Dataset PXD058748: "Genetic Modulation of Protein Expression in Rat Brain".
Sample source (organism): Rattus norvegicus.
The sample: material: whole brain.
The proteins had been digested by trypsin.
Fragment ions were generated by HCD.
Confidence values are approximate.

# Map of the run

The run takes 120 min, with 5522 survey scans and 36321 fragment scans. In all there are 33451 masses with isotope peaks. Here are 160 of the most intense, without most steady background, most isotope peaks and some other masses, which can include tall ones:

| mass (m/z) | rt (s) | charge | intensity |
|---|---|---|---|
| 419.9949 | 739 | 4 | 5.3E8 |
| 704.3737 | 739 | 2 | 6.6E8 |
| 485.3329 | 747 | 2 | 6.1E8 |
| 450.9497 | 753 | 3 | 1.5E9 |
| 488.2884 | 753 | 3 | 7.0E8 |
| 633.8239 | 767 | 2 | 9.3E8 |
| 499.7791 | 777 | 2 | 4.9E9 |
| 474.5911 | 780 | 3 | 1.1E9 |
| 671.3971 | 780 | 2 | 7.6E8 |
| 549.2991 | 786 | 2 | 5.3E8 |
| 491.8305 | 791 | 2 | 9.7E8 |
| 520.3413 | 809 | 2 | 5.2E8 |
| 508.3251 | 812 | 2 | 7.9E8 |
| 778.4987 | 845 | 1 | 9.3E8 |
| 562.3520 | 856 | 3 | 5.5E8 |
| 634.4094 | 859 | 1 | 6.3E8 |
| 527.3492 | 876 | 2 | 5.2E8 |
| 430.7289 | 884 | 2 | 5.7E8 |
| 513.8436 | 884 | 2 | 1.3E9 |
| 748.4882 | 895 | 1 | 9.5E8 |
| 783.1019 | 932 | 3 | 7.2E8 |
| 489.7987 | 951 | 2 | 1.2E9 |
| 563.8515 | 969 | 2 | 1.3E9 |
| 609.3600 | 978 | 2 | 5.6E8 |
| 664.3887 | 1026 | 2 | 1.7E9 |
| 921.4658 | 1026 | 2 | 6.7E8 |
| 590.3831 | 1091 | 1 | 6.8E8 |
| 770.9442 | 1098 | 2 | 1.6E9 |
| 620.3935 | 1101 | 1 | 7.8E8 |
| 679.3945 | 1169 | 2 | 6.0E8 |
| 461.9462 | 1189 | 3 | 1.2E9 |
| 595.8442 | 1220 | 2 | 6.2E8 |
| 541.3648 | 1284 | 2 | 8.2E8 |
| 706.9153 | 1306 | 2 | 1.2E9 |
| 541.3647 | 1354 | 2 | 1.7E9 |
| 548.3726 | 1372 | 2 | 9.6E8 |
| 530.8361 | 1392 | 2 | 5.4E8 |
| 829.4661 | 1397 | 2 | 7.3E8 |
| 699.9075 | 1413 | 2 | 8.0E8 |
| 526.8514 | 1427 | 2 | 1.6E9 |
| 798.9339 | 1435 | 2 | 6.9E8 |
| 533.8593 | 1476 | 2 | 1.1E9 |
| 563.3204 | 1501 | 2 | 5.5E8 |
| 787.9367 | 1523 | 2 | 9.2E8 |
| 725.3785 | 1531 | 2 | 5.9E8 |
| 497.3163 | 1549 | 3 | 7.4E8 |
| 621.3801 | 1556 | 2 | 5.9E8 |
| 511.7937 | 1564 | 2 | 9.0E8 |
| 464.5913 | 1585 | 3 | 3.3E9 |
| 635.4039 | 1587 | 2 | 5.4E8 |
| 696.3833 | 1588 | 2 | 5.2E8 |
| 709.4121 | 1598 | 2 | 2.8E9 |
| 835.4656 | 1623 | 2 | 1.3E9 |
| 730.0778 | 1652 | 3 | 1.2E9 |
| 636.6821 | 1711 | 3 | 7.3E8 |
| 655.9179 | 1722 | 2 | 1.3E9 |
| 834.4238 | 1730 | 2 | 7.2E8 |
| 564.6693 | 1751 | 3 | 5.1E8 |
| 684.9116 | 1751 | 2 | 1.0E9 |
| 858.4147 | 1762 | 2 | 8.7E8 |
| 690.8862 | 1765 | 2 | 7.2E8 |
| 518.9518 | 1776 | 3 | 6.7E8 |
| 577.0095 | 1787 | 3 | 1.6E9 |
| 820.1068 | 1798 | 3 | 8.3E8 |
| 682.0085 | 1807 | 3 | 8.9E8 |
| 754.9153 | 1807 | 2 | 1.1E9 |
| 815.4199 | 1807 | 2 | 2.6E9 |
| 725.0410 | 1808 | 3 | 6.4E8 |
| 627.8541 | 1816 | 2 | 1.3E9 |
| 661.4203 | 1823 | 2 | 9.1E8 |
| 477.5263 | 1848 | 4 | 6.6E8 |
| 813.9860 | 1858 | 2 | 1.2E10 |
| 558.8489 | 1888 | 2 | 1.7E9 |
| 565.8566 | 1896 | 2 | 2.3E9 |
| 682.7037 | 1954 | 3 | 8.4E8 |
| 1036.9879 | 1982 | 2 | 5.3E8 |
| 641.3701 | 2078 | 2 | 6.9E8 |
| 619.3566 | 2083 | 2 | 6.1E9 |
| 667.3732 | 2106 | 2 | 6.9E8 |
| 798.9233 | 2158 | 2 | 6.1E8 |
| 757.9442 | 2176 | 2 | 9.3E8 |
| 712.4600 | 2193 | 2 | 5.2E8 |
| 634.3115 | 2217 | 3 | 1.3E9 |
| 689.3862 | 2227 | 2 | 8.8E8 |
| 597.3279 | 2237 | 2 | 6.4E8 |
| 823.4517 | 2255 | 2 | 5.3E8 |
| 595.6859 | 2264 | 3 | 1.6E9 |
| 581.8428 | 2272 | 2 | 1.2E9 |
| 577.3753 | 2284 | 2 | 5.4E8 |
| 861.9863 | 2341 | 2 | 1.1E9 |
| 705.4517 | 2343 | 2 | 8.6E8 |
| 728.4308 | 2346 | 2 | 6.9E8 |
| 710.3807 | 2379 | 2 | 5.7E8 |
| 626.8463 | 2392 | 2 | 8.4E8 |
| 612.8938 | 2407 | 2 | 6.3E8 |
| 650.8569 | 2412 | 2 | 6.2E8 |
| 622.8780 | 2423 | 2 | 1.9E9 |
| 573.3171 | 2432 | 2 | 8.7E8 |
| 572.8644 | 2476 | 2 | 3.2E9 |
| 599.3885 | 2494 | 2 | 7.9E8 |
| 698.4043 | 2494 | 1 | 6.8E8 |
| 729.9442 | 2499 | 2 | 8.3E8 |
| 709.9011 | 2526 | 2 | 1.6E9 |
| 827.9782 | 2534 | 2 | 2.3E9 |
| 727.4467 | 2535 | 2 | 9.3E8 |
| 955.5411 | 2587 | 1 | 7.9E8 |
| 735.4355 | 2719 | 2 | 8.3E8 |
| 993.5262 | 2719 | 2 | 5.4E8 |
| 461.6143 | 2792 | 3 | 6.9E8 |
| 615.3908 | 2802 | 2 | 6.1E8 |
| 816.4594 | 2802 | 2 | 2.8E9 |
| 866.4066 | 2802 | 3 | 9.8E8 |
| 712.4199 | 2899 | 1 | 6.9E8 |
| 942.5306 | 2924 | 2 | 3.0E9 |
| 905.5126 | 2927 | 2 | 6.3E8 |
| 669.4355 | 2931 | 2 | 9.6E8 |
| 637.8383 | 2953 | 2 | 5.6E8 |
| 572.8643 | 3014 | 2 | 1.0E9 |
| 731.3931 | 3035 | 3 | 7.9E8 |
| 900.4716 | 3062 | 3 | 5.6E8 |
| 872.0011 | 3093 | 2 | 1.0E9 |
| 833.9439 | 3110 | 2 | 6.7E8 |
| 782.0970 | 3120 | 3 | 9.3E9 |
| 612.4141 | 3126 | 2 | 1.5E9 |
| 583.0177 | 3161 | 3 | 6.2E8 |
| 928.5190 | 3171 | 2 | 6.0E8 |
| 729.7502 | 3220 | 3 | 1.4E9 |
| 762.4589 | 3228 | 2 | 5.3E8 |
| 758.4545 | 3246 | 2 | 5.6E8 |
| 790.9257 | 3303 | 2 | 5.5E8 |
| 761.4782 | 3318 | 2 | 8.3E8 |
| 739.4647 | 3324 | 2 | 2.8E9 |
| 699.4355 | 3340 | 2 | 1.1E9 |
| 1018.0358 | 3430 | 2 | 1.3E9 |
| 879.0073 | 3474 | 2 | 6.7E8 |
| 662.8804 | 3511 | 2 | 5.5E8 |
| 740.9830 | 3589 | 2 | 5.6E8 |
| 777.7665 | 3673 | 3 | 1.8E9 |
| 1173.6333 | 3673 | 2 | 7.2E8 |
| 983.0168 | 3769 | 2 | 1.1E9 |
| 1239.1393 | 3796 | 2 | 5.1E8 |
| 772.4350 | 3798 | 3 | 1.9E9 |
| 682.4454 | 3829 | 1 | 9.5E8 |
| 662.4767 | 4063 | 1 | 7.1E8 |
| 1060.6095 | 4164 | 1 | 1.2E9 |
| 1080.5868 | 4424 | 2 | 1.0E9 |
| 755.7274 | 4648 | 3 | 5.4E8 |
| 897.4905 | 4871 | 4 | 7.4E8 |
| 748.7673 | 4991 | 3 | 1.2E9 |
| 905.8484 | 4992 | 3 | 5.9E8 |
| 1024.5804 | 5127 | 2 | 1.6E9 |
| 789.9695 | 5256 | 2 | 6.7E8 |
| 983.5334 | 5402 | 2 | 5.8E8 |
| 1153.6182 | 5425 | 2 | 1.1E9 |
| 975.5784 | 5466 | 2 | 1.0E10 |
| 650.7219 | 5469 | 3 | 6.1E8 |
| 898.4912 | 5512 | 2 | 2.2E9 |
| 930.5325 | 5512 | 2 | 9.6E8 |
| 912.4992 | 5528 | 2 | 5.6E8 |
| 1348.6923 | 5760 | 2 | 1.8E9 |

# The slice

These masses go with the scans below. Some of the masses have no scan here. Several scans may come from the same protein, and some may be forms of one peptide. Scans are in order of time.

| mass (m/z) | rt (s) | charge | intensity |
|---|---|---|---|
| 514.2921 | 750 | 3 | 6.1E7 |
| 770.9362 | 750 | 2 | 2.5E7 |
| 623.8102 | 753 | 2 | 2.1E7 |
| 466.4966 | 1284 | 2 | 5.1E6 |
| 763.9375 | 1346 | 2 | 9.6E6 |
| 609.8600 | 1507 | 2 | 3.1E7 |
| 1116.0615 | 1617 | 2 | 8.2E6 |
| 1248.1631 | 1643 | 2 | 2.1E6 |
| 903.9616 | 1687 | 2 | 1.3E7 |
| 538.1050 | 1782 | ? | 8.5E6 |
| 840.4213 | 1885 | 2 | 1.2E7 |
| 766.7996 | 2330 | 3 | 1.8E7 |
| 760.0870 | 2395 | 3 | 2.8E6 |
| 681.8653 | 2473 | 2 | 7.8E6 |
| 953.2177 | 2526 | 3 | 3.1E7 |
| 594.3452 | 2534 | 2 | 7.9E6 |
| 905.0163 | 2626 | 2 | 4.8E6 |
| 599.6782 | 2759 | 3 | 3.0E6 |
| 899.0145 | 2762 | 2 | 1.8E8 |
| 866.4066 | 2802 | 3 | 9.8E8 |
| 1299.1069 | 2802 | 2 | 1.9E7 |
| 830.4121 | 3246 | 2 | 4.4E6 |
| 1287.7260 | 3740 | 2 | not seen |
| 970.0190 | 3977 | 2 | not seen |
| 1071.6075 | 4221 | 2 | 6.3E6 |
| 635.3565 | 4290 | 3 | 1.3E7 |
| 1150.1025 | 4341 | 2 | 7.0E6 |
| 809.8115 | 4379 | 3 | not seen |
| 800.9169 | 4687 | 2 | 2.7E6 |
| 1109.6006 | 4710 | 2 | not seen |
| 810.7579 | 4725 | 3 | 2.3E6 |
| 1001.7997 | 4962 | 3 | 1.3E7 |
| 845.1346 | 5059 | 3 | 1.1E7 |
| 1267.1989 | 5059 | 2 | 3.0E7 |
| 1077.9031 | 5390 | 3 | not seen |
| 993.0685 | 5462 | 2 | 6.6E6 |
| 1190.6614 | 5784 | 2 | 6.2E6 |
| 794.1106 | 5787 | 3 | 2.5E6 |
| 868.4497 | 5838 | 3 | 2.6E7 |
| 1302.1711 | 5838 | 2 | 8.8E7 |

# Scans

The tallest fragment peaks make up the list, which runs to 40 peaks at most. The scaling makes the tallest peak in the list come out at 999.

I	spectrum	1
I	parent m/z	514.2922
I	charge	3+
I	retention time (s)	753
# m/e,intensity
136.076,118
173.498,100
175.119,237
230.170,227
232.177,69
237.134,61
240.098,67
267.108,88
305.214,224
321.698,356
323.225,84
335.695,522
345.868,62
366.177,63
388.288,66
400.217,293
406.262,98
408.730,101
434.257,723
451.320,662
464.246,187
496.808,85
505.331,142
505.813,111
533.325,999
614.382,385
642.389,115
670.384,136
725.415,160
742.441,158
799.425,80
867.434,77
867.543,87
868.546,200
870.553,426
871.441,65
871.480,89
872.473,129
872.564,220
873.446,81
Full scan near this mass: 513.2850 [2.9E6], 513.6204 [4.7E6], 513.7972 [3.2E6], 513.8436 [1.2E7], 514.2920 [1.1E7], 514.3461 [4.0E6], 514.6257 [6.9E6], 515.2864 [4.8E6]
Matched peaks: 451.320 y1 | 614.382 y2 | 742.441 y3 | 871.480 y4 | 434.257 b1 | 533.325 b2 | 670.384 b3 | 335.695 b3²⁺ | 799.425 b4 | 400.217 b4²⁺ | 464.246 b5²⁺ | 725.415 y3-NH3 | 406.262 a1 | 505.331 a2 | 642.389 a3 | 237.134 int. VH | 267.108 int. HE | 366.177 int. VHE | 136.076 immonium Y | 305.214 intact tag
Proposed peptides: {"[TMTpro]-EVHEQYK[TMTpro]": "99%"}

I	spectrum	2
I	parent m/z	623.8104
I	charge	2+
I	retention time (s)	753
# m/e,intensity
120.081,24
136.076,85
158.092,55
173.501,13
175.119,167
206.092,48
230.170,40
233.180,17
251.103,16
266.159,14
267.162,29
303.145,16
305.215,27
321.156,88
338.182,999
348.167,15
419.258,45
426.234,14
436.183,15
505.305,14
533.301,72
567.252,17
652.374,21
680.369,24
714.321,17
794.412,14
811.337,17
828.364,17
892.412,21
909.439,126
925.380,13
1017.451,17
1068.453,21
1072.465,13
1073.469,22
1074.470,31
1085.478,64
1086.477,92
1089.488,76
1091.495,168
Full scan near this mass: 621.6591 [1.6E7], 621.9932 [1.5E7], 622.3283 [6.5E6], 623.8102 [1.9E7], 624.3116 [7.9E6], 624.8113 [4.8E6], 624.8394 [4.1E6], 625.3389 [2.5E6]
Matched peaks: 175.119 y1 | 338.182 y2 | 567.252 y5 | 714.321 y6 | 828.364 y7 | 419.258 b1 | 533.301 b2 | 680.369 b3 | 794.412 b5 | 909.439 b6 | 158.092 y1-NH3 | 321.156 y2-NH3 | 436.183 y3-NH3 | 811.337 y7-NH3 | 892.412 b6-NH3 | 505.305 a2 | 652.374 a3 | 120.081 immonium F | 136.076 immonium Y | 305.215 intact tag
Proposed peptides: {"[TMTpro]-NNFGGDYR": "99%"}

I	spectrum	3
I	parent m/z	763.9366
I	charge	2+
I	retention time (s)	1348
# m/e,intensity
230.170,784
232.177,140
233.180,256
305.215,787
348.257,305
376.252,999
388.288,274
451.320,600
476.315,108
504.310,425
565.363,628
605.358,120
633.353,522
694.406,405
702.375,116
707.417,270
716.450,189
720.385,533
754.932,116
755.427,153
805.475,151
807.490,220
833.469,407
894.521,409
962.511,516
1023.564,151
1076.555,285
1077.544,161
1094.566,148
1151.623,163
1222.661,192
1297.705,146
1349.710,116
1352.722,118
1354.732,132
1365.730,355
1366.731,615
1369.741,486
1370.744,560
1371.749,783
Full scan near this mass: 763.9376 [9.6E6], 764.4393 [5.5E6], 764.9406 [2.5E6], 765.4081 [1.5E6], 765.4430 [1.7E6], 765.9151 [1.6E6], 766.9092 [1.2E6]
Matched peaks: 451.320 y1 | 565.363 y2 | 694.406 y3 | 807.490 y4 | 894.521 y5 | 1023.564 y6 | 1151.623 y7 | 376.252 b1 | 504.310 b2 | 633.353 b3 | 720.385 b4 | 833.469 b5 | 962.511 b6 | 1076.555 b7 | 702.375 b4-H2O | 348.257 a1 | 476.315 a2 | 605.358 a3 | 805.475 a5 | 754.932 parent-H2O²⁺ | 755.427 parent-NH3²⁺ | 305.215 intact tag
Proposed peptides: {"[TMTpro]-AQESLENK[TMTpro]": "99%"}

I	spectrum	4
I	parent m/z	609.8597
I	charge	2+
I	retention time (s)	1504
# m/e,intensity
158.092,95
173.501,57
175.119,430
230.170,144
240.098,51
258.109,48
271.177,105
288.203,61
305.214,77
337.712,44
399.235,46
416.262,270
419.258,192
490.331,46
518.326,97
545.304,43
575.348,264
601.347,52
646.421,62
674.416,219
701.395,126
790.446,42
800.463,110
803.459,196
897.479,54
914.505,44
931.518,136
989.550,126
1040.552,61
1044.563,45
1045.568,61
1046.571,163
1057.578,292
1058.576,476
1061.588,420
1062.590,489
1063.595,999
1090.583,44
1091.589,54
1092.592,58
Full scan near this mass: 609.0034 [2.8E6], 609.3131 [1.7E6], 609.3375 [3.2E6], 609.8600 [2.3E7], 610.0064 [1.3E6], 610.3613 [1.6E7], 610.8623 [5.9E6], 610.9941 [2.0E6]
Matched peaks: 175.119 y1 | 288.203 y2 | 416.262 y3 | 545.304 y4 | 701.395 y6 | 800.463 y7 | 419.258 b1 | 518.326 b2 | 575.348 b3 | 674.416 b4 | 803.459 b5 | 931.518 b6 | 158.092 y1-NH3 | 271.177 y2-NH3 | 399.235 y3-NH3 | 490.331 a2 | 646.421 a4 | 601.347 parent-NH3²⁺ | 305.214 intact tag
Proposed peptides: {"[TMTpro]-NVGVEQLR": "99%"}

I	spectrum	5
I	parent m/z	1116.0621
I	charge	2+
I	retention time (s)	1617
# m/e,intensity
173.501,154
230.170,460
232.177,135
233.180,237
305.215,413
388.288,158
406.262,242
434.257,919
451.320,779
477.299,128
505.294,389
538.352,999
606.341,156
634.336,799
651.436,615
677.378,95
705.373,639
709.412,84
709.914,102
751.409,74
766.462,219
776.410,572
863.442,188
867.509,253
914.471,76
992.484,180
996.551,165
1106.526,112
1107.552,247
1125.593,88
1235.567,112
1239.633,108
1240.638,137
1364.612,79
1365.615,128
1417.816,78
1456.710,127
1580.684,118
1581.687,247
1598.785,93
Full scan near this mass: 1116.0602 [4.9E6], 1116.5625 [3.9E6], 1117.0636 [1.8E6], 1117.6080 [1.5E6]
Matched peaks: 451.320 y1 | 538.352 y2 | 651.436 y3 | 766.462 y4 | 867.509 y5 | 996.551 y6 | 1125.593 y7 | 1239.633 y8 | 434.257 b1 | 505.294 b2 | 634.336 b3 | 705.373 b4 | 776.410 b5 | 863.442 b6 | 992.484 b7 | 1106.526 b8 | 1235.567 b9 | 1364.612 b10 | 1580.684 b12 | 406.262 a1 | 477.299 a2 | 606.341 a3 | 677.378 a4 | 1107.552 parent-NH3²⁺ | 305.215 intact tag | 1240.638 y8+i | 1365.615 b10+i
Proposed peptides: {"[TMTpro]-EAEAASENEETDISK[TMTpro]": "99%"}

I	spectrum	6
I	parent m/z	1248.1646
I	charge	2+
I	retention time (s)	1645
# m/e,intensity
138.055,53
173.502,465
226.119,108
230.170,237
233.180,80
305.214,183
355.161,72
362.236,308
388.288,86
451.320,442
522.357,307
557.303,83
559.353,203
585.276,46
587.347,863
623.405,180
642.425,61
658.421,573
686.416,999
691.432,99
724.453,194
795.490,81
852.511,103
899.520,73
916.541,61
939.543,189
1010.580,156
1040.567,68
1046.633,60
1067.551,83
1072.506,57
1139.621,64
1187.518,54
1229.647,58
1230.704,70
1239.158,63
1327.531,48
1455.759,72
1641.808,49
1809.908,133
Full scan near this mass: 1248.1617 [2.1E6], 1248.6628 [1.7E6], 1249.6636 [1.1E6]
Matched peaks: 451.320 y1 | 522.357 y2 | 623.405 y3 | 724.453 y4 | 795.490 y5 | 852.511 y6 | 939.543 y7 | 1010.580 y8 | 1139.621 y9 | 1455.759 y12 | 1809.908 y16 | 1067.551 y19²⁺ | 362.236 b1 | 587.347 b3 | 686.416 b4 | 1040.567 b8 | 559.353 a3 | 658.421 a4 | 1239.158 parent-H2O²⁺ | 226.119 int. PQ | 355.161 int. PAGE | 305.214 intact tag
Proposed peptides: {"[TMTpro]-GPQVPAGESTQEASGATTAK[TMTpro]": "99%"}

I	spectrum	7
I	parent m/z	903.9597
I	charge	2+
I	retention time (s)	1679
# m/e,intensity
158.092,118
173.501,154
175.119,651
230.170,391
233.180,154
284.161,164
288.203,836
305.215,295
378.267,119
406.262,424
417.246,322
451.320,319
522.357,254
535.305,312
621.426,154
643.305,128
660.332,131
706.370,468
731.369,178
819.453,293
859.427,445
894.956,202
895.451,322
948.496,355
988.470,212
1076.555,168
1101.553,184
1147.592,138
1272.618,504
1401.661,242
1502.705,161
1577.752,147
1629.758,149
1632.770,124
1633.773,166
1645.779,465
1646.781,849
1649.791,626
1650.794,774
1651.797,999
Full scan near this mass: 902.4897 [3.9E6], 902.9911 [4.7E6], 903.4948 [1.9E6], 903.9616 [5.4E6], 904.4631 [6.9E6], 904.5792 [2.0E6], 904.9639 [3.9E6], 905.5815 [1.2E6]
Matched peaks: 175.119 y1 | 288.203 y2 | 417.246 y3 | 660.332 y5 | 731.369 y6 | 859.427 y7 | 988.470 y8 | 1101.553 y9 | 1272.618 y11 | 1401.661 y12 | 406.262 b1 | 535.305 b2 | 706.370 b4 | 819.453 b5 | 948.496 b6 | 1076.555 b7 | 1147.592 b8 | 158.092 y1-NH3 | 643.305 y5-NH3 | 1502.705 b11-NH3 | 378.267 a1 | 894.956 parent-H2O²⁺ | 895.451 parent-NH3²⁺ | 305.215 intact tag
Proposed peptides: {"[TMTpro]-TEGNLEQANEELR": "99%"}

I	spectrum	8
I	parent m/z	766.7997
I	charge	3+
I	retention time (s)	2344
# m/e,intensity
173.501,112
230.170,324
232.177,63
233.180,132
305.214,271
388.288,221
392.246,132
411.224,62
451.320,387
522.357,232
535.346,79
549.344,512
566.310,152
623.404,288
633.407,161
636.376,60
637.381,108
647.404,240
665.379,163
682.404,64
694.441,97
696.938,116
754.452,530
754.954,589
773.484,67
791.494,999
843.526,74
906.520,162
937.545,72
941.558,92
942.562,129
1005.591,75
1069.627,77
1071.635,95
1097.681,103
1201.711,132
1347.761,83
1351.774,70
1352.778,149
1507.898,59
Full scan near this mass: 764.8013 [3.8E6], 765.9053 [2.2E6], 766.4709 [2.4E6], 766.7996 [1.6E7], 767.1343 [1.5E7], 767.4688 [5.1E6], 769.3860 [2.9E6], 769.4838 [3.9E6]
Matched peaks: 451.320 y1 | 522.357 y2 | 623.404 y3 | 694.441 y4 | 791.494 y5 | 906.520 y6 | 1005.591 y7 | 1201.711 y9 | 392.246 b1 | 566.310 b3 | 665.379 b4 | 1097.681 b5 | 549.344 b5²⁺ | 647.404 b7²⁺ | 696.938 b8²⁺ | 1507.898 b9 | 754.452 b9²⁺ | 773.484 y5-H2O | 637.381 a4 | 411.224 int. PVVD | 305.214 intact tag | 754.954 b9²⁺+i
Proposed peptides: {"[TMTpro]-SSSVK[TMTpro]PVVDPATAK[TMTpro]": "99%"}

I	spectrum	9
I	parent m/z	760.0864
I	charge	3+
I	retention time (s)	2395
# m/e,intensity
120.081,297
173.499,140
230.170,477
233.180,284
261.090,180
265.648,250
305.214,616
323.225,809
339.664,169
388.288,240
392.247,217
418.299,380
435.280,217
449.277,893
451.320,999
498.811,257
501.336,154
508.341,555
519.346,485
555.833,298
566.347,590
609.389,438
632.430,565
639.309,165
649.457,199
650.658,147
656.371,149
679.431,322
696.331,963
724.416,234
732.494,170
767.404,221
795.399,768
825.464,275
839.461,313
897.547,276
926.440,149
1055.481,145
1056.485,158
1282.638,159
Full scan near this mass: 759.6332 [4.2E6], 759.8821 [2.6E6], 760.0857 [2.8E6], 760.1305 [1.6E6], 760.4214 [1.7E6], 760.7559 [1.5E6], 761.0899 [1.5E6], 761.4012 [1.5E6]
Matched peaks: 451.320 y1 | 566.347 y2 | 679.431 y3 | 839.461 y4 | 1282.638 y8 | 418.299 b1 | 519.346 b2 | 632.430 b3 | 897.547 b5 | 449.277 b5²⁺ | 498.811 b6²⁺ | 555.833 b7²⁺ | 656.371 b9²⁺ | 501.336 b2-H2O | 305.214 intact tag
Proposed peptides: {"[TMTpro]-LTLQHVNSNQC[Carbamidomethyl]LDK[TMTpro]": "99%"}

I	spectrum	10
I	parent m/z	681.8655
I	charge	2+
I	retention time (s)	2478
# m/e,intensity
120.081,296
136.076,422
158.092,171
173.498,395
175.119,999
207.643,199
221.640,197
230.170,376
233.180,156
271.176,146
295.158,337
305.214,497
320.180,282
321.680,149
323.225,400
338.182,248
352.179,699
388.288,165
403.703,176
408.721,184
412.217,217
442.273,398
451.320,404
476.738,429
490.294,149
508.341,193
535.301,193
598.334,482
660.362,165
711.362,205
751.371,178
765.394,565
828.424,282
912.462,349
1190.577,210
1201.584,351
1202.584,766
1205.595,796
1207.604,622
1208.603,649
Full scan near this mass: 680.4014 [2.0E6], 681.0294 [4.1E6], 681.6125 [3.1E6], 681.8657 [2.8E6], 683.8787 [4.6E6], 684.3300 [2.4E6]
Matched peaks: 175.119 y1 | 598.334 y4 | 828.424 y6 | 535.301 b2 | 765.394 b4 | 912.462 b5 | 158.092 y1-NH3 | 271.176 y2-NH3 | 120.081 immonium F | 136.076 immonium Y | 305.214 intact tag
Proposed peptides: {"[TMTpro]-TETEFYLR": "99%"}

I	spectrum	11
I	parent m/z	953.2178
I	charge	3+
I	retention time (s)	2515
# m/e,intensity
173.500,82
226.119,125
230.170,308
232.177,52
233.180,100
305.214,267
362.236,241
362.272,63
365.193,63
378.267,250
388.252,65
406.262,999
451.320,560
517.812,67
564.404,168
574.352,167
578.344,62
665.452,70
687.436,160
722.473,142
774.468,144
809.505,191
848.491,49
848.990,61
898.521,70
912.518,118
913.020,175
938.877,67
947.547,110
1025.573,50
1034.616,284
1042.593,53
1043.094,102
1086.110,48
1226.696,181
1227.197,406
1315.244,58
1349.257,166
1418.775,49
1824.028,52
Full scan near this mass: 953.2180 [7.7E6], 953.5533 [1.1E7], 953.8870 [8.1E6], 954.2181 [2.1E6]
Matched peaks: 451.320 y1 | 564.404 y2 | 665.452 y3 | 722.473 y4 | 809.505 y5 | 1034.616 y7 | 517.812 y7²⁺ | 1042.593 y16²⁺ | 1086.110 y17²⁺ | 1226.696 y20²⁺ | 406.262 b1 | 574.352 b3 | 687.436 b4 | 774.468 b5 | 578.344 b8²⁺ | 848.491 b13²⁺ | 1824.028 b14 | 912.518 b14²⁺ | 378.267 a1 | 947.547 parent-NH3³⁺ | 226.119 int. PQ | 305.214 intact tag | 848.990 b13²⁺+i | 913.020 b14²⁺+i | 1043.094 y16²⁺+i | 1227.197 y20²⁺+i
Proposed peptides: {"[TMTpro]-TPALSPQRPLTTQQPQSGTLK[TMTpro]": "99%"}

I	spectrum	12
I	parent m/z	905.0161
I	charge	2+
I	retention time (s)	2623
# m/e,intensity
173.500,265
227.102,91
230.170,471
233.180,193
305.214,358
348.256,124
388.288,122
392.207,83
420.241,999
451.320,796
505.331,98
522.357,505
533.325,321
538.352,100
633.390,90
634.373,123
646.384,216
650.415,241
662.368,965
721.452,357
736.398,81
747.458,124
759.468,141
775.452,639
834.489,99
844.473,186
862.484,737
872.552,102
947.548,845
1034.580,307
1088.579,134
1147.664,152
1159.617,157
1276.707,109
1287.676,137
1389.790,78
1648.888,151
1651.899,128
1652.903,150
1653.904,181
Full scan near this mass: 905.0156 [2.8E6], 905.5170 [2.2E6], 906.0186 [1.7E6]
Matched peaks: 451.320 y1 | 522.357 y2 | 650.415 y3 | 721.452 y4 | 947.548 y6 | 1034.580 y7 | 1147.664 y8 | 1276.707 y9 | 1389.790 y10 | 420.241 b1 | 533.325 b2 | 662.368 b3 | 775.452 b4 | 862.484 b5 | 1088.579 b7 | 1159.617 b8 | 1287.676 b9 | 633.390 y3-NH3 | 844.473 b5-H2O | 505.331 a2 | 634.373 a3 | 747.458 a4 | 834.489 a5 | 227.102 int. PE | 305.214 intact tag
Proposed peptides: {"[TMTpro]-DIELSPEAQAK[TMTpro]": "99%"}

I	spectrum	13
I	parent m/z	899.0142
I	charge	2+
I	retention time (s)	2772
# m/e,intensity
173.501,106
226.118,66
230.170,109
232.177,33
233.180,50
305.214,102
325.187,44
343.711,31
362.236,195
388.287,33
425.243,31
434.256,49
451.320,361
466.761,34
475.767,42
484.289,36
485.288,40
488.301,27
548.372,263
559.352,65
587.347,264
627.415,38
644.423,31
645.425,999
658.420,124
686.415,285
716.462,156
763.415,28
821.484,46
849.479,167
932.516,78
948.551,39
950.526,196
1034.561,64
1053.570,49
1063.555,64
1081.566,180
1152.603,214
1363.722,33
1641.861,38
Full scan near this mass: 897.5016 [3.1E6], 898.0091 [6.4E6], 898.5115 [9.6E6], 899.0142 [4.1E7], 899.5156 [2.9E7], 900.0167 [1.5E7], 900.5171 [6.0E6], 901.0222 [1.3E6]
Matched peaks: 451.320 y1 | 548.372 y2 | 645.425 y3 | 716.462 y4 | 948.551 y6 | 362.236 b1 | 587.347 b3 | 686.415 b4 | 849.479 b5 | 950.526 b6 | 1081.566 b7 | 1152.603 b8 | 627.415 y3-H2O | 932.516 b6-H2O | 1063.555 b7-H2O | 559.352 a3 | 658.420 a4 | 821.484 a5 | 1053.570 a7 | 226.118 int. PQ | 325.187 int. PQV | 305.214 intact tag
Proposed peptides: {"[TMTpro]-GPQVYTMAPPK[TMTpro]": "99%"}

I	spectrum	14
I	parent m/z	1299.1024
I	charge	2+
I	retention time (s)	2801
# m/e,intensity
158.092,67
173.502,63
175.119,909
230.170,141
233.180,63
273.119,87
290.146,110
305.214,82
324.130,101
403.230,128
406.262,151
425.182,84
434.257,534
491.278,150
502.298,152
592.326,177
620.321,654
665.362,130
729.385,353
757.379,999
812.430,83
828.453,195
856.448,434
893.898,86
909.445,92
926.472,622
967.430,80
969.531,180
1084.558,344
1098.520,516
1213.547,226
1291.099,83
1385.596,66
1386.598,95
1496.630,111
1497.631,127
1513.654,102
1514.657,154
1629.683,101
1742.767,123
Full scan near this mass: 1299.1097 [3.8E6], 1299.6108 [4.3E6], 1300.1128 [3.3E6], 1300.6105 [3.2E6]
Matched peaks: 175.119 y1 | 290.146 y2 | 403.230 y3 | 502.298 y4 | 665.362 y5 | 812.430 y6 | 926.472 y7 | 1098.520 y9 | 1213.547 y10 | 1385.596 y12 | 1513.654 y13 | 434.257 b1 | 491.278 b2 | 620.321 b3 | 757.379 b4 | 856.448 b5 | 969.531 b6 | 1084.558 b7 | 158.092 y1-NH3 | 273.119 y2-NH3 | 909.445 y7-NH3 | 1496.630 y13-NH3 | 406.262 a1 | 592.326 a3 | 729.385 a4 | 828.453 a5 | 324.130 int. GEH | 425.182 int. NFY | 305.214 intact tag | 1386.598 y12+i | 1497.631 y13-NH3+i | 1514.657 y13+i
Proposed peptides: {"[TMTpro]-EGEHVIDQGDDGDNFYVIDR": "99%"}

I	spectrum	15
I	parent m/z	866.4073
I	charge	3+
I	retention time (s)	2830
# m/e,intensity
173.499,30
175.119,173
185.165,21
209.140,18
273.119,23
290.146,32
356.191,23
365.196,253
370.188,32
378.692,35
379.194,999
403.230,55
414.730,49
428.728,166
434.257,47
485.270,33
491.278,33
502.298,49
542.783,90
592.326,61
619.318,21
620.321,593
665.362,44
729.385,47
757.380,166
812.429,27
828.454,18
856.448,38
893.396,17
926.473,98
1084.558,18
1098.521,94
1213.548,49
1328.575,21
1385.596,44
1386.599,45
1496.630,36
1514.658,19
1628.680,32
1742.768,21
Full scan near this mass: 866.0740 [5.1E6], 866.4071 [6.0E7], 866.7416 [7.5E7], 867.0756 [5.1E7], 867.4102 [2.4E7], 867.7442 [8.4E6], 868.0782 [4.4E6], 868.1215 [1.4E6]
Same neutral mass as scan 14, in a different charge state and at about the same time. Recurring here: that scan's y3, y4, y5, y6, y7, y9, y10 and y12.
Matched peaks: 175.119 y1 | 290.146 y2 | 403.230 y3 | 502.298 y4 | 665.362 y5 | 812.429 y6 | 926.473 y7 | 1098.521 y9 | 1213.548 y10 | 1328.575 y11 | 1385.596 y12 | 1628.680 y14 | 434.257 b1 | 491.278 b2 | 620.321 b3 | 757.380 b4 | 379.194 b4²⁺ | 856.448 b5 | 428.728 b5²⁺ | 485.270 b6²⁺ | 1084.558 b7 | 542.783 b7²⁺ | 893.396 b14²⁺ | 273.119 y2-NH3 | 1496.630 y13-NH3 | 370.188 b4-H2O²⁺ | 592.326 a3 | 729.385 a4 | 828.454 a5 | 1386.599 y12+i
Proposed peptides: {"[TMTpro]-EGEHVIDQGDDGDNFYVIDR": "99%"}

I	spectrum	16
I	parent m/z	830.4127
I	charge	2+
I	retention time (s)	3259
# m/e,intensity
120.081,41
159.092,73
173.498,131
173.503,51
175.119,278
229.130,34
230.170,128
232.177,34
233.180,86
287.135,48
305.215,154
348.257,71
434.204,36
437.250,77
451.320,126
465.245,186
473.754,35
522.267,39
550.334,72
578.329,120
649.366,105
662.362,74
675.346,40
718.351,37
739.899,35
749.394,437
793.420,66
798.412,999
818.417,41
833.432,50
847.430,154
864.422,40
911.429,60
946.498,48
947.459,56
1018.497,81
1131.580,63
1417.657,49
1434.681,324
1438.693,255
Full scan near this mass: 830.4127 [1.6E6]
Matched peaks: 175.119 y1 | 522.267 y4 | 749.394 y6 | 864.422 y7 | 465.245 b1 | 578.329 b2 | 649.366 b3 | 911.429 b5 | 287.135 y2-NH3 | 434.204 y3-NH3 | 947.459 y8-CH4SO | 1018.497 y9-CH4SO | 1131.580 y10-CH4SO | 847.430 b5-CH4SO | 946.498 b6-CH4SO | 437.250 a1 | 550.334 a2 | 798.412 parent-CH4SO²⁺ | 120.081 immonium F | 305.215 intact tag
Proposed peptides: {"[TMTpro]-C[Carbamidomethyl]LAM[Oxidation]DVQAFER": "99%"}

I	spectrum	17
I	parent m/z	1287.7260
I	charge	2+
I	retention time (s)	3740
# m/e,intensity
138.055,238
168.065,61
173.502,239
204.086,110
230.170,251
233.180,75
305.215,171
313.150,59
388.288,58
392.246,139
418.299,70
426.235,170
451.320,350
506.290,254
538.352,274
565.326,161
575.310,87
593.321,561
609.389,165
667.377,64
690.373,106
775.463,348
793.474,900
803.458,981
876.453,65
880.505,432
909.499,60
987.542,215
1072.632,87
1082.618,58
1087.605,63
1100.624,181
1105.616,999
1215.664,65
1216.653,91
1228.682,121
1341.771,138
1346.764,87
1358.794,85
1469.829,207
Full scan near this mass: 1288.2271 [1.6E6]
Matched peaks: 451.320 y1 | 538.352 y2 | 609.389 y3 | 793.474 y5 | 880.505 y6 | 1105.616 y8 | 1346.764 y10 | 392.246 b1 | 506.290 b2 | 593.321 b3 | 690.373 b4 | 803.458 b5 | 987.542 b7 | 1100.624 b8 | 1228.682 b9 | 1341.771 b10 | 1469.829 b11 | 775.463 y5-H2O | 1087.605 y8-H2O | 1215.664 y9-H2O | 1216.653 y9-NH3 | 575.310 b3-H2O | 1082.618 b8-H2O | 565.326 a3 | 1072.632 a8 | 313.150 int. PQS | 426.235 int. PSIQ | 667.377 int. PSIQLQ | 305.215 intact tag
Proposed peptides: {"[TMTpro]-SNSPLPSIQLQPQSPSASK[TMTpro]": "99%"}

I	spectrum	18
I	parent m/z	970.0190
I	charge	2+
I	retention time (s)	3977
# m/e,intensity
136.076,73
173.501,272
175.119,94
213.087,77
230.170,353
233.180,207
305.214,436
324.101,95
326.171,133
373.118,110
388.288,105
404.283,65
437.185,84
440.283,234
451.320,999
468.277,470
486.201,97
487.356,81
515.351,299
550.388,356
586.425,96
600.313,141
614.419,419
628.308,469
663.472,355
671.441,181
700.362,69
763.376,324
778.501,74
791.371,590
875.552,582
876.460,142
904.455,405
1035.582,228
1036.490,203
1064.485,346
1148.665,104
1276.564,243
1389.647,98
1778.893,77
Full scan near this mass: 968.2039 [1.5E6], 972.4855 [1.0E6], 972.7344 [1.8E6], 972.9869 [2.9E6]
Matched peaks: 451.320 y1 | 550.388 y2 | 663.472 y3 | 778.501 y4 | 875.552 y5 | 1035.582 y6 | 1148.665 y7 | 468.277 b1 | 628.308 b2 | 791.371 b3 | 904.455 b4 | 1064.485 b5 | 1276.564 b7 | 1389.647 b8 | 440.283 a1 | 600.313 a2 | 763.376 a3 | 876.460 a4 | 1036.490 a5 | 213.087 int. PD | 324.101 int. C[Carbamidomethyl]Y | 326.171 int. PDI | 373.118 int. C[Carbamidomethyl]PD | 437.185 int. C[Carbamidomethyl]YI | 486.201 int. IC[Carbamidomethyl]PD | 136.076 immonium Y | 305.214 intact tag
Proposed peptides: {"[TMTpro]-YC[Carbamidomethyl]YIC[Carbamidomethyl]PDIVK[TMTpro]": "99%"}

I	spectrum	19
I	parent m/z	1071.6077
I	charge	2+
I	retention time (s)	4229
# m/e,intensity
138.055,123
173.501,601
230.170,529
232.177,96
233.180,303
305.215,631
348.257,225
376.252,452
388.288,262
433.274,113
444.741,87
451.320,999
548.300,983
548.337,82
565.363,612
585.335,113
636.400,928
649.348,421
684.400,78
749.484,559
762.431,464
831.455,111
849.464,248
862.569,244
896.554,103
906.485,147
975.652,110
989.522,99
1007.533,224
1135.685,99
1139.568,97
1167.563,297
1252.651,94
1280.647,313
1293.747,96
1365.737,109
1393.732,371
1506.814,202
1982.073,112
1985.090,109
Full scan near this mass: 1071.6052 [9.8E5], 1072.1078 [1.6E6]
Matched peaks: 451.320 y1 | 565.363 y2 | 636.400 y3 | 749.484 y4 | 862.569 y5 | 975.652 y6 | 1135.685 y7 | 1293.747 y9 | 376.252 b1 | 433.274 b2 | 548.300 b3 | 649.348 b4 | 762.431 b5 | 849.464 b6 | 906.485 b7 | 1007.533 b8 | 1167.563 b9 | 1280.647 b10 | 1393.732 b11 | 1506.814 b12 | 548.337 y2-NH3 | 831.455 b6-H2O | 989.522 b8-H2O | 348.257 a1 | 1139.568 a9 | 1252.651 a10 | 1365.737 a11 | 305.215 intact tag
Proposed peptides: {"[TMTpro]-AGDTLSGTC[Carbamidomethyl]LLIANK[TMTpro]": "99%"}

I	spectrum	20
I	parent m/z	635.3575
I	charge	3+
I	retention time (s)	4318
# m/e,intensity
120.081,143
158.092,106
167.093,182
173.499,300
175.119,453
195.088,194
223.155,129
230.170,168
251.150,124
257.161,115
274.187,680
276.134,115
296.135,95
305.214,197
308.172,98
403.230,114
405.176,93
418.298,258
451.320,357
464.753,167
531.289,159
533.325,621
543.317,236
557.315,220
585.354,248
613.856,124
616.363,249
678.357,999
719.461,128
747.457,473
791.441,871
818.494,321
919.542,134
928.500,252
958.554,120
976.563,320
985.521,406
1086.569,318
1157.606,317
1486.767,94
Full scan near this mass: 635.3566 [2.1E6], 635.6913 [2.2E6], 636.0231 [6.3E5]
Matched peaks: 175.119 y1 | 274.187 y2 | 403.230 y3 | 531.289 y4 | 678.357 y5 | 791.441 y6 | 928.500 y7 | 464.753 y7²⁺ | 985.521 y8 | 1086.569 y9 | 1157.606 y10 | 1486.767 y13 | 418.298 b1 | 533.325 b2 | 747.457 b4 | 818.494 b5 | 919.542 b6 | 976.563 b7 | 557.315 b8²⁺ | 613.856 b9²⁺ | 158.092 y1-NH3 | 257.161 y2-NH3 | 616.363 b3-H2O | 958.554 b7-H2O | 719.461 a4 | 167.093 int. GH-CO | 195.088 int. GH | 223.155 int. HL-CO | 251.150 int. HL | 276.134 int. FQ | 296.135 int. TGH | 308.172 int. GHL | 405.176 int. FQE | 120.081 immonium F | 305.214 intact tag
Proposed peptides: {"[TMTpro]-LDTLATGHLFQEVR": "99%"}

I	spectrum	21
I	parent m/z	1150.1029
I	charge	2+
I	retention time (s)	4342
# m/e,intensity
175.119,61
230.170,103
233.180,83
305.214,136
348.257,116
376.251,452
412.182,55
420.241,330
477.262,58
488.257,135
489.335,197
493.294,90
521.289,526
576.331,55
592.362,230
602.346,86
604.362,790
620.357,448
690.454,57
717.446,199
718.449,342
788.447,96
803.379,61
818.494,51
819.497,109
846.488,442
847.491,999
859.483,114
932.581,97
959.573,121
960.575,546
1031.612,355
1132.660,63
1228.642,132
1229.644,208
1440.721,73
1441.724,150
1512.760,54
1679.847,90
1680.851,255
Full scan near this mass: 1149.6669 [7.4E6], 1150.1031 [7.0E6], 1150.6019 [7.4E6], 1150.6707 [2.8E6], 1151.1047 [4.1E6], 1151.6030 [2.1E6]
Matched peaks: 175.119 y1 | 488.257 y5 | 803.379 y7 | 1228.642 y11 | 1440.721 y13 | 1679.847 y16 | 420.241 b1 | 521.289 b2 | 620.357 b3 | 788.447 b5 | 859.483 b6 | 602.346 b3-H2O | 493.294 a2 | 592.362 a3 | 412.182 int. PDAQ | 305.214 intact tag
Proposed peptides: {"[TMTpro]-DTVPAAPDAQILWEAGGQR": "99%"}

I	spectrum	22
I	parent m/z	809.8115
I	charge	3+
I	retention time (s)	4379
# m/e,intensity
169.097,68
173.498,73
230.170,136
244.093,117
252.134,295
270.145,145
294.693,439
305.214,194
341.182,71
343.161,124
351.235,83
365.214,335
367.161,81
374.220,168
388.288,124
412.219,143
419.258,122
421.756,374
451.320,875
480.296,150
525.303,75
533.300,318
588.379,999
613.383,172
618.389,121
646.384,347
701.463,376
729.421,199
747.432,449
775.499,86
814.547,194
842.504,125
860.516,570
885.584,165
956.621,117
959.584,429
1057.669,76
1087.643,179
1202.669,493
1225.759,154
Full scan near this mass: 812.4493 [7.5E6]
Matched peaks: 451.320 y1 | 588.379 y2 | 294.693 y2²⁺ | 701.463 y3 | 351.235 y3²⁺ | 814.547 y4 | 885.584 y5 | 956.621 y6 | 1057.669 y7 | 1225.759 y9 | 613.383 y9²⁺ | 419.258 b1 | 533.300 b2 | 646.384 b3 | 747.432 b4 | 860.516 b5 | 959.584 b6 | 1087.643 b7 | 1202.669 b8 | 729.421 b4-H2O | 842.504 b5-H2O | 618.389 a3 | 169.097 int. PA | 244.093 int. QD | 252.134 int. PAT-H2O | 270.145 int. PAT | 341.182 int. PATA | 343.161 int. VQD | 412.219 int. PATAA | 525.303 int. PATAAL | 305.214 intact tag
Proposed peptides: {"[TMTpro]-NNITLVQDPATAALLHK[TMTpro]": "99%"}

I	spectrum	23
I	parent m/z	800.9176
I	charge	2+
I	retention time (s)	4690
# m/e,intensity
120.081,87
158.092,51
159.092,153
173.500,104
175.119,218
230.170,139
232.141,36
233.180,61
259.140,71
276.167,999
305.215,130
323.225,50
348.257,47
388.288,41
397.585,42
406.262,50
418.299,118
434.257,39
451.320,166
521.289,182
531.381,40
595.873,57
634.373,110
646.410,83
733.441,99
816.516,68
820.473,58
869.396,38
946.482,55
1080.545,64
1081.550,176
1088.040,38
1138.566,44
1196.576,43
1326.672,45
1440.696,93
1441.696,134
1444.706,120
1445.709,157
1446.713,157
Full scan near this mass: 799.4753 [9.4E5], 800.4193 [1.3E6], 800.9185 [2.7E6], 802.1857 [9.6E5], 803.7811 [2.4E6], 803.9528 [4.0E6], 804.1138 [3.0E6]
Matched peaks: 175.119 y1 | 276.167 y2 | 1080.545 y9 | 406.262 b1 | 521.289 b2 | 634.373 b3 | 733.441 b4 | 820.473 b5 | 158.092 y1-NH3 | 259.140 y2-NH3 | 120.081 immonium F | 159.092 immonium W | 305.215 intact tag
Proposed peptides: {"[TMTpro]-TDIVSWFGDTR": "99%"}

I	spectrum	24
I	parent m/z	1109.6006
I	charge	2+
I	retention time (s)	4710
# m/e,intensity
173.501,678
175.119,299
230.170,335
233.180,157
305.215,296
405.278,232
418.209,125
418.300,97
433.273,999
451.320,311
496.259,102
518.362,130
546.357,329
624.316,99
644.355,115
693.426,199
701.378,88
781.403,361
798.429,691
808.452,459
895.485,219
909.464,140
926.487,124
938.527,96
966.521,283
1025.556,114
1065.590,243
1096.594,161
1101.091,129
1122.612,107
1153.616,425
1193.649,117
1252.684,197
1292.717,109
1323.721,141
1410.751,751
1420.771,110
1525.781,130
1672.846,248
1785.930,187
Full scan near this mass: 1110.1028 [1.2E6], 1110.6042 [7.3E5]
Matched peaks: 175.119 y1 | 644.355 y5 | 701.378 y6 | 798.429 y7 | 926.487 y8 | 1025.556 y9 | 1096.594 y10 | 1153.616 y11 | 1252.684 y12 | 1323.721 y13 | 1410.751 y14 | 1525.781 y15 | 1672.846 y16 | 1785.930 y17 | 433.273 b1 | 546.357 b2 | 693.426 b3 | 808.452 b4 | 895.485 b5 | 966.521 b6 | 1065.590 b7 | 1122.612 b8 | 1193.649 b9 | 1292.717 b10 | 1420.771 b11 | 781.403 y7-NH3 | 909.464 y8-NH3 | 405.278 a1 | 518.362 a2 | 938.527 a6 | 1101.091 parent-NH3²⁺ | 496.259 int. PGPML | 624.316 int. PGPMLQ | 305.215 intact tag
Proposed peptides: {"[TMTpro]-QLFDSAVGAVQPGPMLQR": "99%"}

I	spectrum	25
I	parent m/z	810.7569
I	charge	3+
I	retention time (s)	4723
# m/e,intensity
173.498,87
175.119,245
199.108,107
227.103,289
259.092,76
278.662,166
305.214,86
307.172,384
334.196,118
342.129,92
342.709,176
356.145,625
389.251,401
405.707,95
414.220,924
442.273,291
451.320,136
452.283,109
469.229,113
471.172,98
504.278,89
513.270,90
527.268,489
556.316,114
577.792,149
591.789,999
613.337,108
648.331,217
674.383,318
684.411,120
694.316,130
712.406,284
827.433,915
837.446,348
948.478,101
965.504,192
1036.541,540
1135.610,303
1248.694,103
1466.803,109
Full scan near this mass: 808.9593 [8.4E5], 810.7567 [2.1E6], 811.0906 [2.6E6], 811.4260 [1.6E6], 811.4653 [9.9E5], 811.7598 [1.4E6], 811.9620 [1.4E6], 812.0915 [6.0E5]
Matched peaks: 175.119 y1 | 389.251 y3 | 504.278 y4 | 674.383 y6 | 837.446 y7 | 965.504 y8 | 1036.541 y9 | 1135.610 y10 | 1248.694 y11 | 442.273 b1 | 556.316 b2 | 278.662 b2²⁺ | 613.337 b3 | 307.172 b3²⁺ | 712.406 b4 | 827.433 b5 | 414.220 b5²⁺ | 527.268 b7²⁺ | 591.789 b8²⁺ | 648.331 b9²⁺ | 948.478 y8-NH3 | 405.707 b5-NH3²⁺ | 684.411 a4 | 199.108 int. PE-CO | 227.103 int. PE | 259.092 int. EE | 342.129 int. DPE | 356.145 int. PEE | 469.229 int. PEEI | 471.172 int. DPEE | 305.214 intact tag
Proposed peptides: {"[TMTpro]-HNGVDPEEIVAQYGIDTIR": "99%"}

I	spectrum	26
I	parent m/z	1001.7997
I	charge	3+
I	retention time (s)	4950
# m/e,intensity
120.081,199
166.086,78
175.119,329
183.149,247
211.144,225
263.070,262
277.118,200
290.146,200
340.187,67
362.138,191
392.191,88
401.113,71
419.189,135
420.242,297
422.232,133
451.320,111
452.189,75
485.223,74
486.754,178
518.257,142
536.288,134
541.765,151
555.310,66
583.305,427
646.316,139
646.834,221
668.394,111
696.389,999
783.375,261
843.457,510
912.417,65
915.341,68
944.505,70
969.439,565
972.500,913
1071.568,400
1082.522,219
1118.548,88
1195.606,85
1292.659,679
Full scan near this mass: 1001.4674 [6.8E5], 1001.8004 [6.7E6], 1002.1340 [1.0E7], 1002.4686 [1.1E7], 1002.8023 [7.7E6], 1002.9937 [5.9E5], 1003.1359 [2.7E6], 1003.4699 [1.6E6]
Matched peaks: 175.119 y1 | 290.146 y2 | 419.189 y3 | 518.257 y4 | 646.316 y5 | 783.375 y6 | 392.191 y6²⁺ | 912.417 y7 | 969.439 y8 | 485.223 y8²⁺ | 1082.522 y9 | 541.765 y9²⁺ | 1195.606 y10 | 1292.659 y11 | 646.834 y11²⁺ | 420.242 b1 | 583.305 b2 | 696.389 b3 | 843.457 b4 | 972.500 b5 | 1071.568 b6 | 555.310 a2 | 668.394 a3 | 944.505 a5 | 183.149 int. PL-CO | 211.144 int. PL | 277.118 int. FE | 452.189 int. GEHQ | 120.081 immonium F
Proposed peptides: {"[TMTpro]-DYIFEVMDC[Carbamidomethyl]SM[Oxidation]PLIGEHQVEDR": "50%", "[TMTpro]-DYIFEVM[Oxidation]DC[Carbamidomethyl]SMPLIGEHQVEDR": "50%"}
Too few site-determining ions to place the modification firmly.

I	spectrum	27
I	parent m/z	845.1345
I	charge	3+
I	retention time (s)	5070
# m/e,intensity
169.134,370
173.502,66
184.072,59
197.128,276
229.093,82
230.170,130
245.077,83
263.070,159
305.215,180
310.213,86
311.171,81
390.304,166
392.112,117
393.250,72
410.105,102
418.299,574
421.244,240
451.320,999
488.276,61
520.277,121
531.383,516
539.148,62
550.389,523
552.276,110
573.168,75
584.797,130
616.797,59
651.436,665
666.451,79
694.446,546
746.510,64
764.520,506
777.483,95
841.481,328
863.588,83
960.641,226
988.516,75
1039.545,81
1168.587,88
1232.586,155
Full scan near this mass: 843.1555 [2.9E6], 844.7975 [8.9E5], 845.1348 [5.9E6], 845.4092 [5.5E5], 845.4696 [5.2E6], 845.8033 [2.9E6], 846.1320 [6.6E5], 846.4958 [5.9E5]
Matched peaks: 451.320 y1 | 550.389 y2 | 651.436 y3 | 764.520 y4 | 863.588 y5 | 960.641 y6 | 418.299 b1 | 531.383 b2 | 694.446 b3 | 841.481 b4 | 988.516 b5 | 1232.586 b7 | 746.510 y4-H2O | 777.483 b4-CH4SO | 1039.545 b6-CH4SO | 1168.587 b7-CH4SO | 390.304 a1 | 666.451 a3 | 169.134 int. PV-CO | 197.128 int. PV | 229.093 int. NN | 245.077 int. DE | 263.070 int. M[Oxidation]D | 310.213 int. PVL | 311.171 int. NPV | 392.112 int. M[Oxidation]DE | 410.105 int. M[Oxidation]M[Oxidation]D | 539.148 int. M[Oxidation]M[Oxidation]DE | 573.168 int. YM[Oxidation]M[Oxidation]D | 305.215 intact tag
Proposed peptides: {"[TMTpro]-ILYM[Oxidation]M[Oxidation]DEINNPVLTVK[TMTpro]": "99%"}

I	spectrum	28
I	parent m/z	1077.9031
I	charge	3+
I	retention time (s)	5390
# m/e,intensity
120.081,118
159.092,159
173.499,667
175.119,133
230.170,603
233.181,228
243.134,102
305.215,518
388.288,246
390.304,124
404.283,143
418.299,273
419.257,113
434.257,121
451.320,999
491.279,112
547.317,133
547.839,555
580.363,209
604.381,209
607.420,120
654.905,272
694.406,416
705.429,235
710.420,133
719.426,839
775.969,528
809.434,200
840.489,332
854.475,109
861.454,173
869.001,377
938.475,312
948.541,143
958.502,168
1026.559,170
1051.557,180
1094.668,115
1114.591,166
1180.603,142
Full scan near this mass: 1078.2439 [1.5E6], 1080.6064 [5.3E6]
Matched peaks: 451.320 y1 | 580.363 y2 | 694.406 y3 | 809.434 y4 | 938.475 y5 | 1051.557 y6 | 1180.603 y7 | 1094.668 b4 | 547.839 b4²⁺ | 604.381 b5²⁺ | 654.905 b6²⁺ | 719.426 b7²⁺ | 775.969 b8²⁺ | 840.489 b9²⁺ | 869.001 b10²⁺ | 1026.559 b12²⁺ | 710.420 b7-H2O²⁺ | 243.134 int. IE | 159.092 immonium W | 305.215 intact tag
Proposed peptides: {"[TMTpro]-K[TMTpro]IEDLTELEGWEELEDNEK[TMTpro]": "99%"}

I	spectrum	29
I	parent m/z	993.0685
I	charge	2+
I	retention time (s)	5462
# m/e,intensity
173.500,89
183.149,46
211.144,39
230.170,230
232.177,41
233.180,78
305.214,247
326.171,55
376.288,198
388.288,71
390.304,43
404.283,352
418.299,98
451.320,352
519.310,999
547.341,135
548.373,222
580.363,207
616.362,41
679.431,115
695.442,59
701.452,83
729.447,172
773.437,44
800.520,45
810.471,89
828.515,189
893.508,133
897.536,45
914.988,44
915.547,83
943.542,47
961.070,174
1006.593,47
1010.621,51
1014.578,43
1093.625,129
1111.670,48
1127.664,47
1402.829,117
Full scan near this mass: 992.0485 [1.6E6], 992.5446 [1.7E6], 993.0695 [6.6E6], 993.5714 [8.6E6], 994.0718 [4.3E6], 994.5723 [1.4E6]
Matched peaks: 451.320 y1 | 580.363 y2 | 679.431 y3 | 810.471 y4 | 404.283 b1 | 519.310 b2 | 616.362 b3 | 729.447 b4 | 828.515 b5 | 915.547 b6 | 893.508 y5-CH4SO | 1006.593 y6-CH4SO | 1093.625 y7-CH4SO | 1402.829 y10-CH4SO | 897.536 b6-H2O | 1010.621 b7-H2O | 1111.670 b8-CH4SO | 376.288 a1 | 701.452 a4 | 800.520 a5 | 961.070 parent-CH4SO²⁺ | 183.149 int. PL-CO | 211.144 int. PL | 326.171 int. DPL | 305.214 intact tag
Proposed peptides: {"[TMTpro]-VDPLVSLM[Oxidation]MVEK[TMTpro]": "95%"}

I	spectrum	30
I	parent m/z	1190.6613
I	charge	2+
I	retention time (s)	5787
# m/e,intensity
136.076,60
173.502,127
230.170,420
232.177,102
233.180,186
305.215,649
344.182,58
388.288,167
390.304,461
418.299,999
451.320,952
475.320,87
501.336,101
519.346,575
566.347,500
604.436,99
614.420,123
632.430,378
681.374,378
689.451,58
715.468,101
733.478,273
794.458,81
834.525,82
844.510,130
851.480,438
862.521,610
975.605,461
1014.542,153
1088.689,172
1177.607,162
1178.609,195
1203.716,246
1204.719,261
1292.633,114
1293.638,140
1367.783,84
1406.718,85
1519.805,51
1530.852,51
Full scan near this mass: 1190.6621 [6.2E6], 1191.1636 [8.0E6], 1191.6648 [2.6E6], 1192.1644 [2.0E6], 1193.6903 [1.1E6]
Matched peaks: 451.320 y1 | 566.347 y2 | 681.374 y3 | 794.458 y4 | 851.480 y5 | 1014.542 y6 | 1177.607 y7 | 1292.633 y8 | 418.299 b1 | 519.346 b2 | 632.430 b3 | 733.478 b4 | 862.521 b5 | 975.605 b6 | 1088.689 b7 | 1203.716 b8 | 501.336 b2-H2O | 614.420 b3-H2O | 715.468 b4-H2O | 844.510 b5-H2O | 390.304 a1 | 604.436 a3 | 834.525 a5 | 344.182 int. LTE | 136.076 immonium Y | 305.215 intact tag | 1178.609 y7+i | 1204.719 b8+i | 1293.638 y8+i
Proposed peptides: {"[TMTpro]-LTLTELIDYYGIDDK[TMTpro]": "99%"}

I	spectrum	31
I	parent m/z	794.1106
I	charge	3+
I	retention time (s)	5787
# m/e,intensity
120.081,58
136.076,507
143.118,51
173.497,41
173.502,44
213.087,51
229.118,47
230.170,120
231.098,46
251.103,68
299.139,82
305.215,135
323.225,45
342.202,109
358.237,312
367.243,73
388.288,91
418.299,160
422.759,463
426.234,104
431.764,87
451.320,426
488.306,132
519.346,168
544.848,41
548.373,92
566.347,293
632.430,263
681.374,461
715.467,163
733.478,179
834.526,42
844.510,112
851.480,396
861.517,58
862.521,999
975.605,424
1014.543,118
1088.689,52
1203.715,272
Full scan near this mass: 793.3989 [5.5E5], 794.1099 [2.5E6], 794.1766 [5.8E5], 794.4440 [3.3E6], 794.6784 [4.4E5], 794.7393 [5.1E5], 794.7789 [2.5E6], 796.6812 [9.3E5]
Same neutral mass as scan 30, in a different charge state and at about the same time. Recurring here: scan 30's b6, b7, b8, y1, y2, y3, y5 and y6.
Matched peaks: 451.320 y1 | 566.347 y2 | 681.374 y3 | 851.480 y5 | 1014.543 y6 | 418.299 b1 | 519.346 b2 | 632.430 b3 | 733.478 b4 | 862.521 b5 | 975.605 b6 | 1088.689 b7 | 1203.715 b8 | 715.467 b4-H2O | 844.510 b5-H2O | 834.526 a5 | 213.087 int. TE-H2O | 229.118 int. ID | 231.098 int. TE | 342.202 int. LID | 136.076 immonium Y | 305.215 intact tag
Proposed peptides: {"[TMTpro]-LTLTELIDYYGIDDK[TMTpro]": "99%"}

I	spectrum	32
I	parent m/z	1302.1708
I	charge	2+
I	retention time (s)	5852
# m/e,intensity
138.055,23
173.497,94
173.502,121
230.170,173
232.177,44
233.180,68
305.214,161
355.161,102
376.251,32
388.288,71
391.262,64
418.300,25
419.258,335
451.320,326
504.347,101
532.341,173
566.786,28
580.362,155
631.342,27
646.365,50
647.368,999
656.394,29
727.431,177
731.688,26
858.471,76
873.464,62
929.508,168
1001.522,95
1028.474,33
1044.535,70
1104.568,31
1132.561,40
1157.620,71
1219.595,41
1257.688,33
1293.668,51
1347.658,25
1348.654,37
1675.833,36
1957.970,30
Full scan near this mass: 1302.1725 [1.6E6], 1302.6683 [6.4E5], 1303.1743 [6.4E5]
Matched peaks: 451.320 y1 | 580.362 y2 | 727.431 y3 | 858.471 y4 | 929.508 y5 | 1044.535 y6 | 1157.620 y7 | 419.258 b1 | 532.341 b2 | 647.368 b3 | 873.464 b5 | 1001.522 b6 | 1132.561 b7 | 1219.595 b8 | 1347.658 b9 | 391.262 a1 | 504.347 a2 | 1104.568 a7 | 1293.668 parent-NH3²⁺ | 355.161 int. PEQ | 305.214 intact tag | 1348.654 b9+i
Proposed peptides: {"[TMTpro]-NLDPEQMSQVLDAMFEK[TMTpro]": "99%"}

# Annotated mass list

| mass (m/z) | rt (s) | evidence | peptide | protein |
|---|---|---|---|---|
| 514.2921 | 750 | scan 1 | [TMTpro]-EVHEQYK[TMTpro] | Ro60 |
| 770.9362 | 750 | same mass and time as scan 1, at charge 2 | [TMTpro]-EVHEQYK[TMTpro] | Ro60 |
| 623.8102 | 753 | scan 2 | [TMTpro]-NNFGGDYR | Dhx9 |
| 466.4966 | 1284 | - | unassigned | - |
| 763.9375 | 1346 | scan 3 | [TMTpro]-AQESLENK[TMTpro] | Sfr1 |
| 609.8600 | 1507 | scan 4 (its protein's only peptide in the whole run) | [TMTpro]-NVGVEQLR | Ptpmt1 (rests on one peptide) |
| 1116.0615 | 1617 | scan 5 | [TMTpro]-EAEAASENEETDISK[TMTpro] | Fryl |
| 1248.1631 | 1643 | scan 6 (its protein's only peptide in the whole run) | [TMTpro]-GPQVPAGESTQEASGATTAK[TMTpro] | Abcd1 (rests on one peptide) |
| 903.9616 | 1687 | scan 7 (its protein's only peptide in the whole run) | [TMTpro]-TEGNLEQANEELR | Cacna1c (or a close relative) (rests on one peptide) |
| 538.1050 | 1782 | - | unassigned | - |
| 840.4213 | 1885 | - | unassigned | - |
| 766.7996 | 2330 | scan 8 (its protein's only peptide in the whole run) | [TMTpro]-SSSVK[TMTpro]PVVDPATAK[TMTpro] | Ciapin1 (rests on one peptide) |
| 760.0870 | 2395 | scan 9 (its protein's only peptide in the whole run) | [TMTpro]-LTLQHVNSNQC[Carbamidomethyl]LDK[TMTpro] | Galnt1 (rests on one peptide) |
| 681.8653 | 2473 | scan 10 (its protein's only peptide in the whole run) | [TMTpro]-TETEFYLR | Manba (rests on one peptide) |
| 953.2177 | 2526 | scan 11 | [TMTpro]-TPALSPQRPLTTQQPQSGTLK[TMTpro] | Syn2 |
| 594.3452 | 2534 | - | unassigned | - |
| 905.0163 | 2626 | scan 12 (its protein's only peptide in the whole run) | [TMTpro]-DIELSPEAQAK[TMTpro] | Mthfd1l (rests on one peptide) |
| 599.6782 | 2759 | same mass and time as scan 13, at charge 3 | [TMTpro]-GPQVYTMAPPK[TMTpro] | Igg-2a |
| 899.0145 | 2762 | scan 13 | [TMTpro]-GPQVYTMAPPK[TMTpro] | Igg-2a |
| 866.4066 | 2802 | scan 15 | [TMTpro]-EGEHVIDQGDDGDNFYVIDR | Prkar2b |
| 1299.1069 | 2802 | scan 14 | [TMTpro]-EGEHVIDQGDDGDNFYVIDR | Prkar2b |
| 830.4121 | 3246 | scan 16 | [TMTpro]-C[Carbamidomethyl]LAM[Oxidation]DVQAFER | Prkar2b |
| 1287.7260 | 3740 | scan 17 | [TMTpro]-SNSPLPSIQLQPQSPSASK[TMTpro] | Pcdh1 |
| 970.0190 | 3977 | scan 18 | [TMTpro]-YC[Carbamidomethyl]YIC[Carbamidomethyl]PDIVK[TMTpro] | Actr3b |
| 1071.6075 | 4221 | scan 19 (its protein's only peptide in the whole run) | [TMTpro]-AGDTLSGTC[Carbamidomethyl]LLIANK[TMTpro] | Carm1 (rests on one peptide) |
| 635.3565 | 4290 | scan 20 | [TMTpro]-LDTLATGHLFQEVR | Snrk |
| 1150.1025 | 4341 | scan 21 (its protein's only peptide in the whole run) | [TMTpro]-DTVPAAPDAQILWEAGGQR | Tmem229a (rests on one peptide) |
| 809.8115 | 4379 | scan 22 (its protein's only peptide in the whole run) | [TMTpro]-NNITLVQDPATAALLHK[TMTpro] | Fat3 (rests on one peptide) |
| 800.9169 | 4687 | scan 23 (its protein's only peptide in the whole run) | [TMTpro]-TDIVSWFGDTR | Zhx1 (rests on one peptide) |
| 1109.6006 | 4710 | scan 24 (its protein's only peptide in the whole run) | [TMTpro]-QLFDSAVGAVQPGPMLQR | Glyctk (rests on one peptide) |
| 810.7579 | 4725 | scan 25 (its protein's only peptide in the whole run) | [TMTpro]-HNGVDPEEIVAQYGIDTIR | Lars2 (rests on one peptide) |
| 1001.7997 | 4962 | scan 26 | [TMTpro]-DYIFEVMDC[Carbamidomethyl]SM[Oxidation]PLIGEHQVEDR (site uncertain) | Syn2 |
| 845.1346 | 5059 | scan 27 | [TMTpro]-ILYM[Oxidation]M[Oxidation]DEINNPVLTVK[TMTpro] | Mt-co2 |
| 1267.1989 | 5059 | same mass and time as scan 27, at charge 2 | [TMTpro]-ILYM[Oxidation]M[Oxidation]DEINNPVLTVK[TMTpro] | Mt-co2 |
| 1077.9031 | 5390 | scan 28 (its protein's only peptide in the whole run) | [TMTpro]-K[TMTpro]IEDLTELEGWEELEDNEK[TMTpro] | Lig3 (rests on one peptide) |
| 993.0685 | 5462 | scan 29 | [TMTpro]-VDPLVSLM[Oxidation]MVEK[TMTpro] | Psmc5 |
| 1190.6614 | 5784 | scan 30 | [TMTpro]-LTLTELIDYYGIDDK[TMTpro] | Sfr1 |
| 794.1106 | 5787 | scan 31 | [TMTpro]-LTLTELIDYYGIDDK[TMTpro] | Sfr1 |
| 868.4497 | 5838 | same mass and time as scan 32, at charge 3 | [TMTpro]-NLDPEQMSQVLDAMFEK[TMTpro] | Prkar2b |
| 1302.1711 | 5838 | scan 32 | [TMTpro]-NLDPEQMSQVLDAMFEK[TMTpro] | Prkar2b |

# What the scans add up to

- Scans 3, 30 and 31: 2 peptides of Swi5-dependent recombination DNA repair protein 1 homolog (Sfr1, Q6TXG9). These scans cover residues 109-116 and 223-237 of its 251 residues.
- Scans 11 and 26: 2 peptides of Synapsin-2 (Syn2, Q63537). These scans cover residues 383-404 and 422-442 of its 586 residues.
- Scans 14, 15, 16 and 32: 3 peptides of cAMP-dependent protein kinase type II-beta regulatory subunit (Prkar2b, P12369). These scans cover residues 155-171, 175-194 and 371-381 of its 416 residues.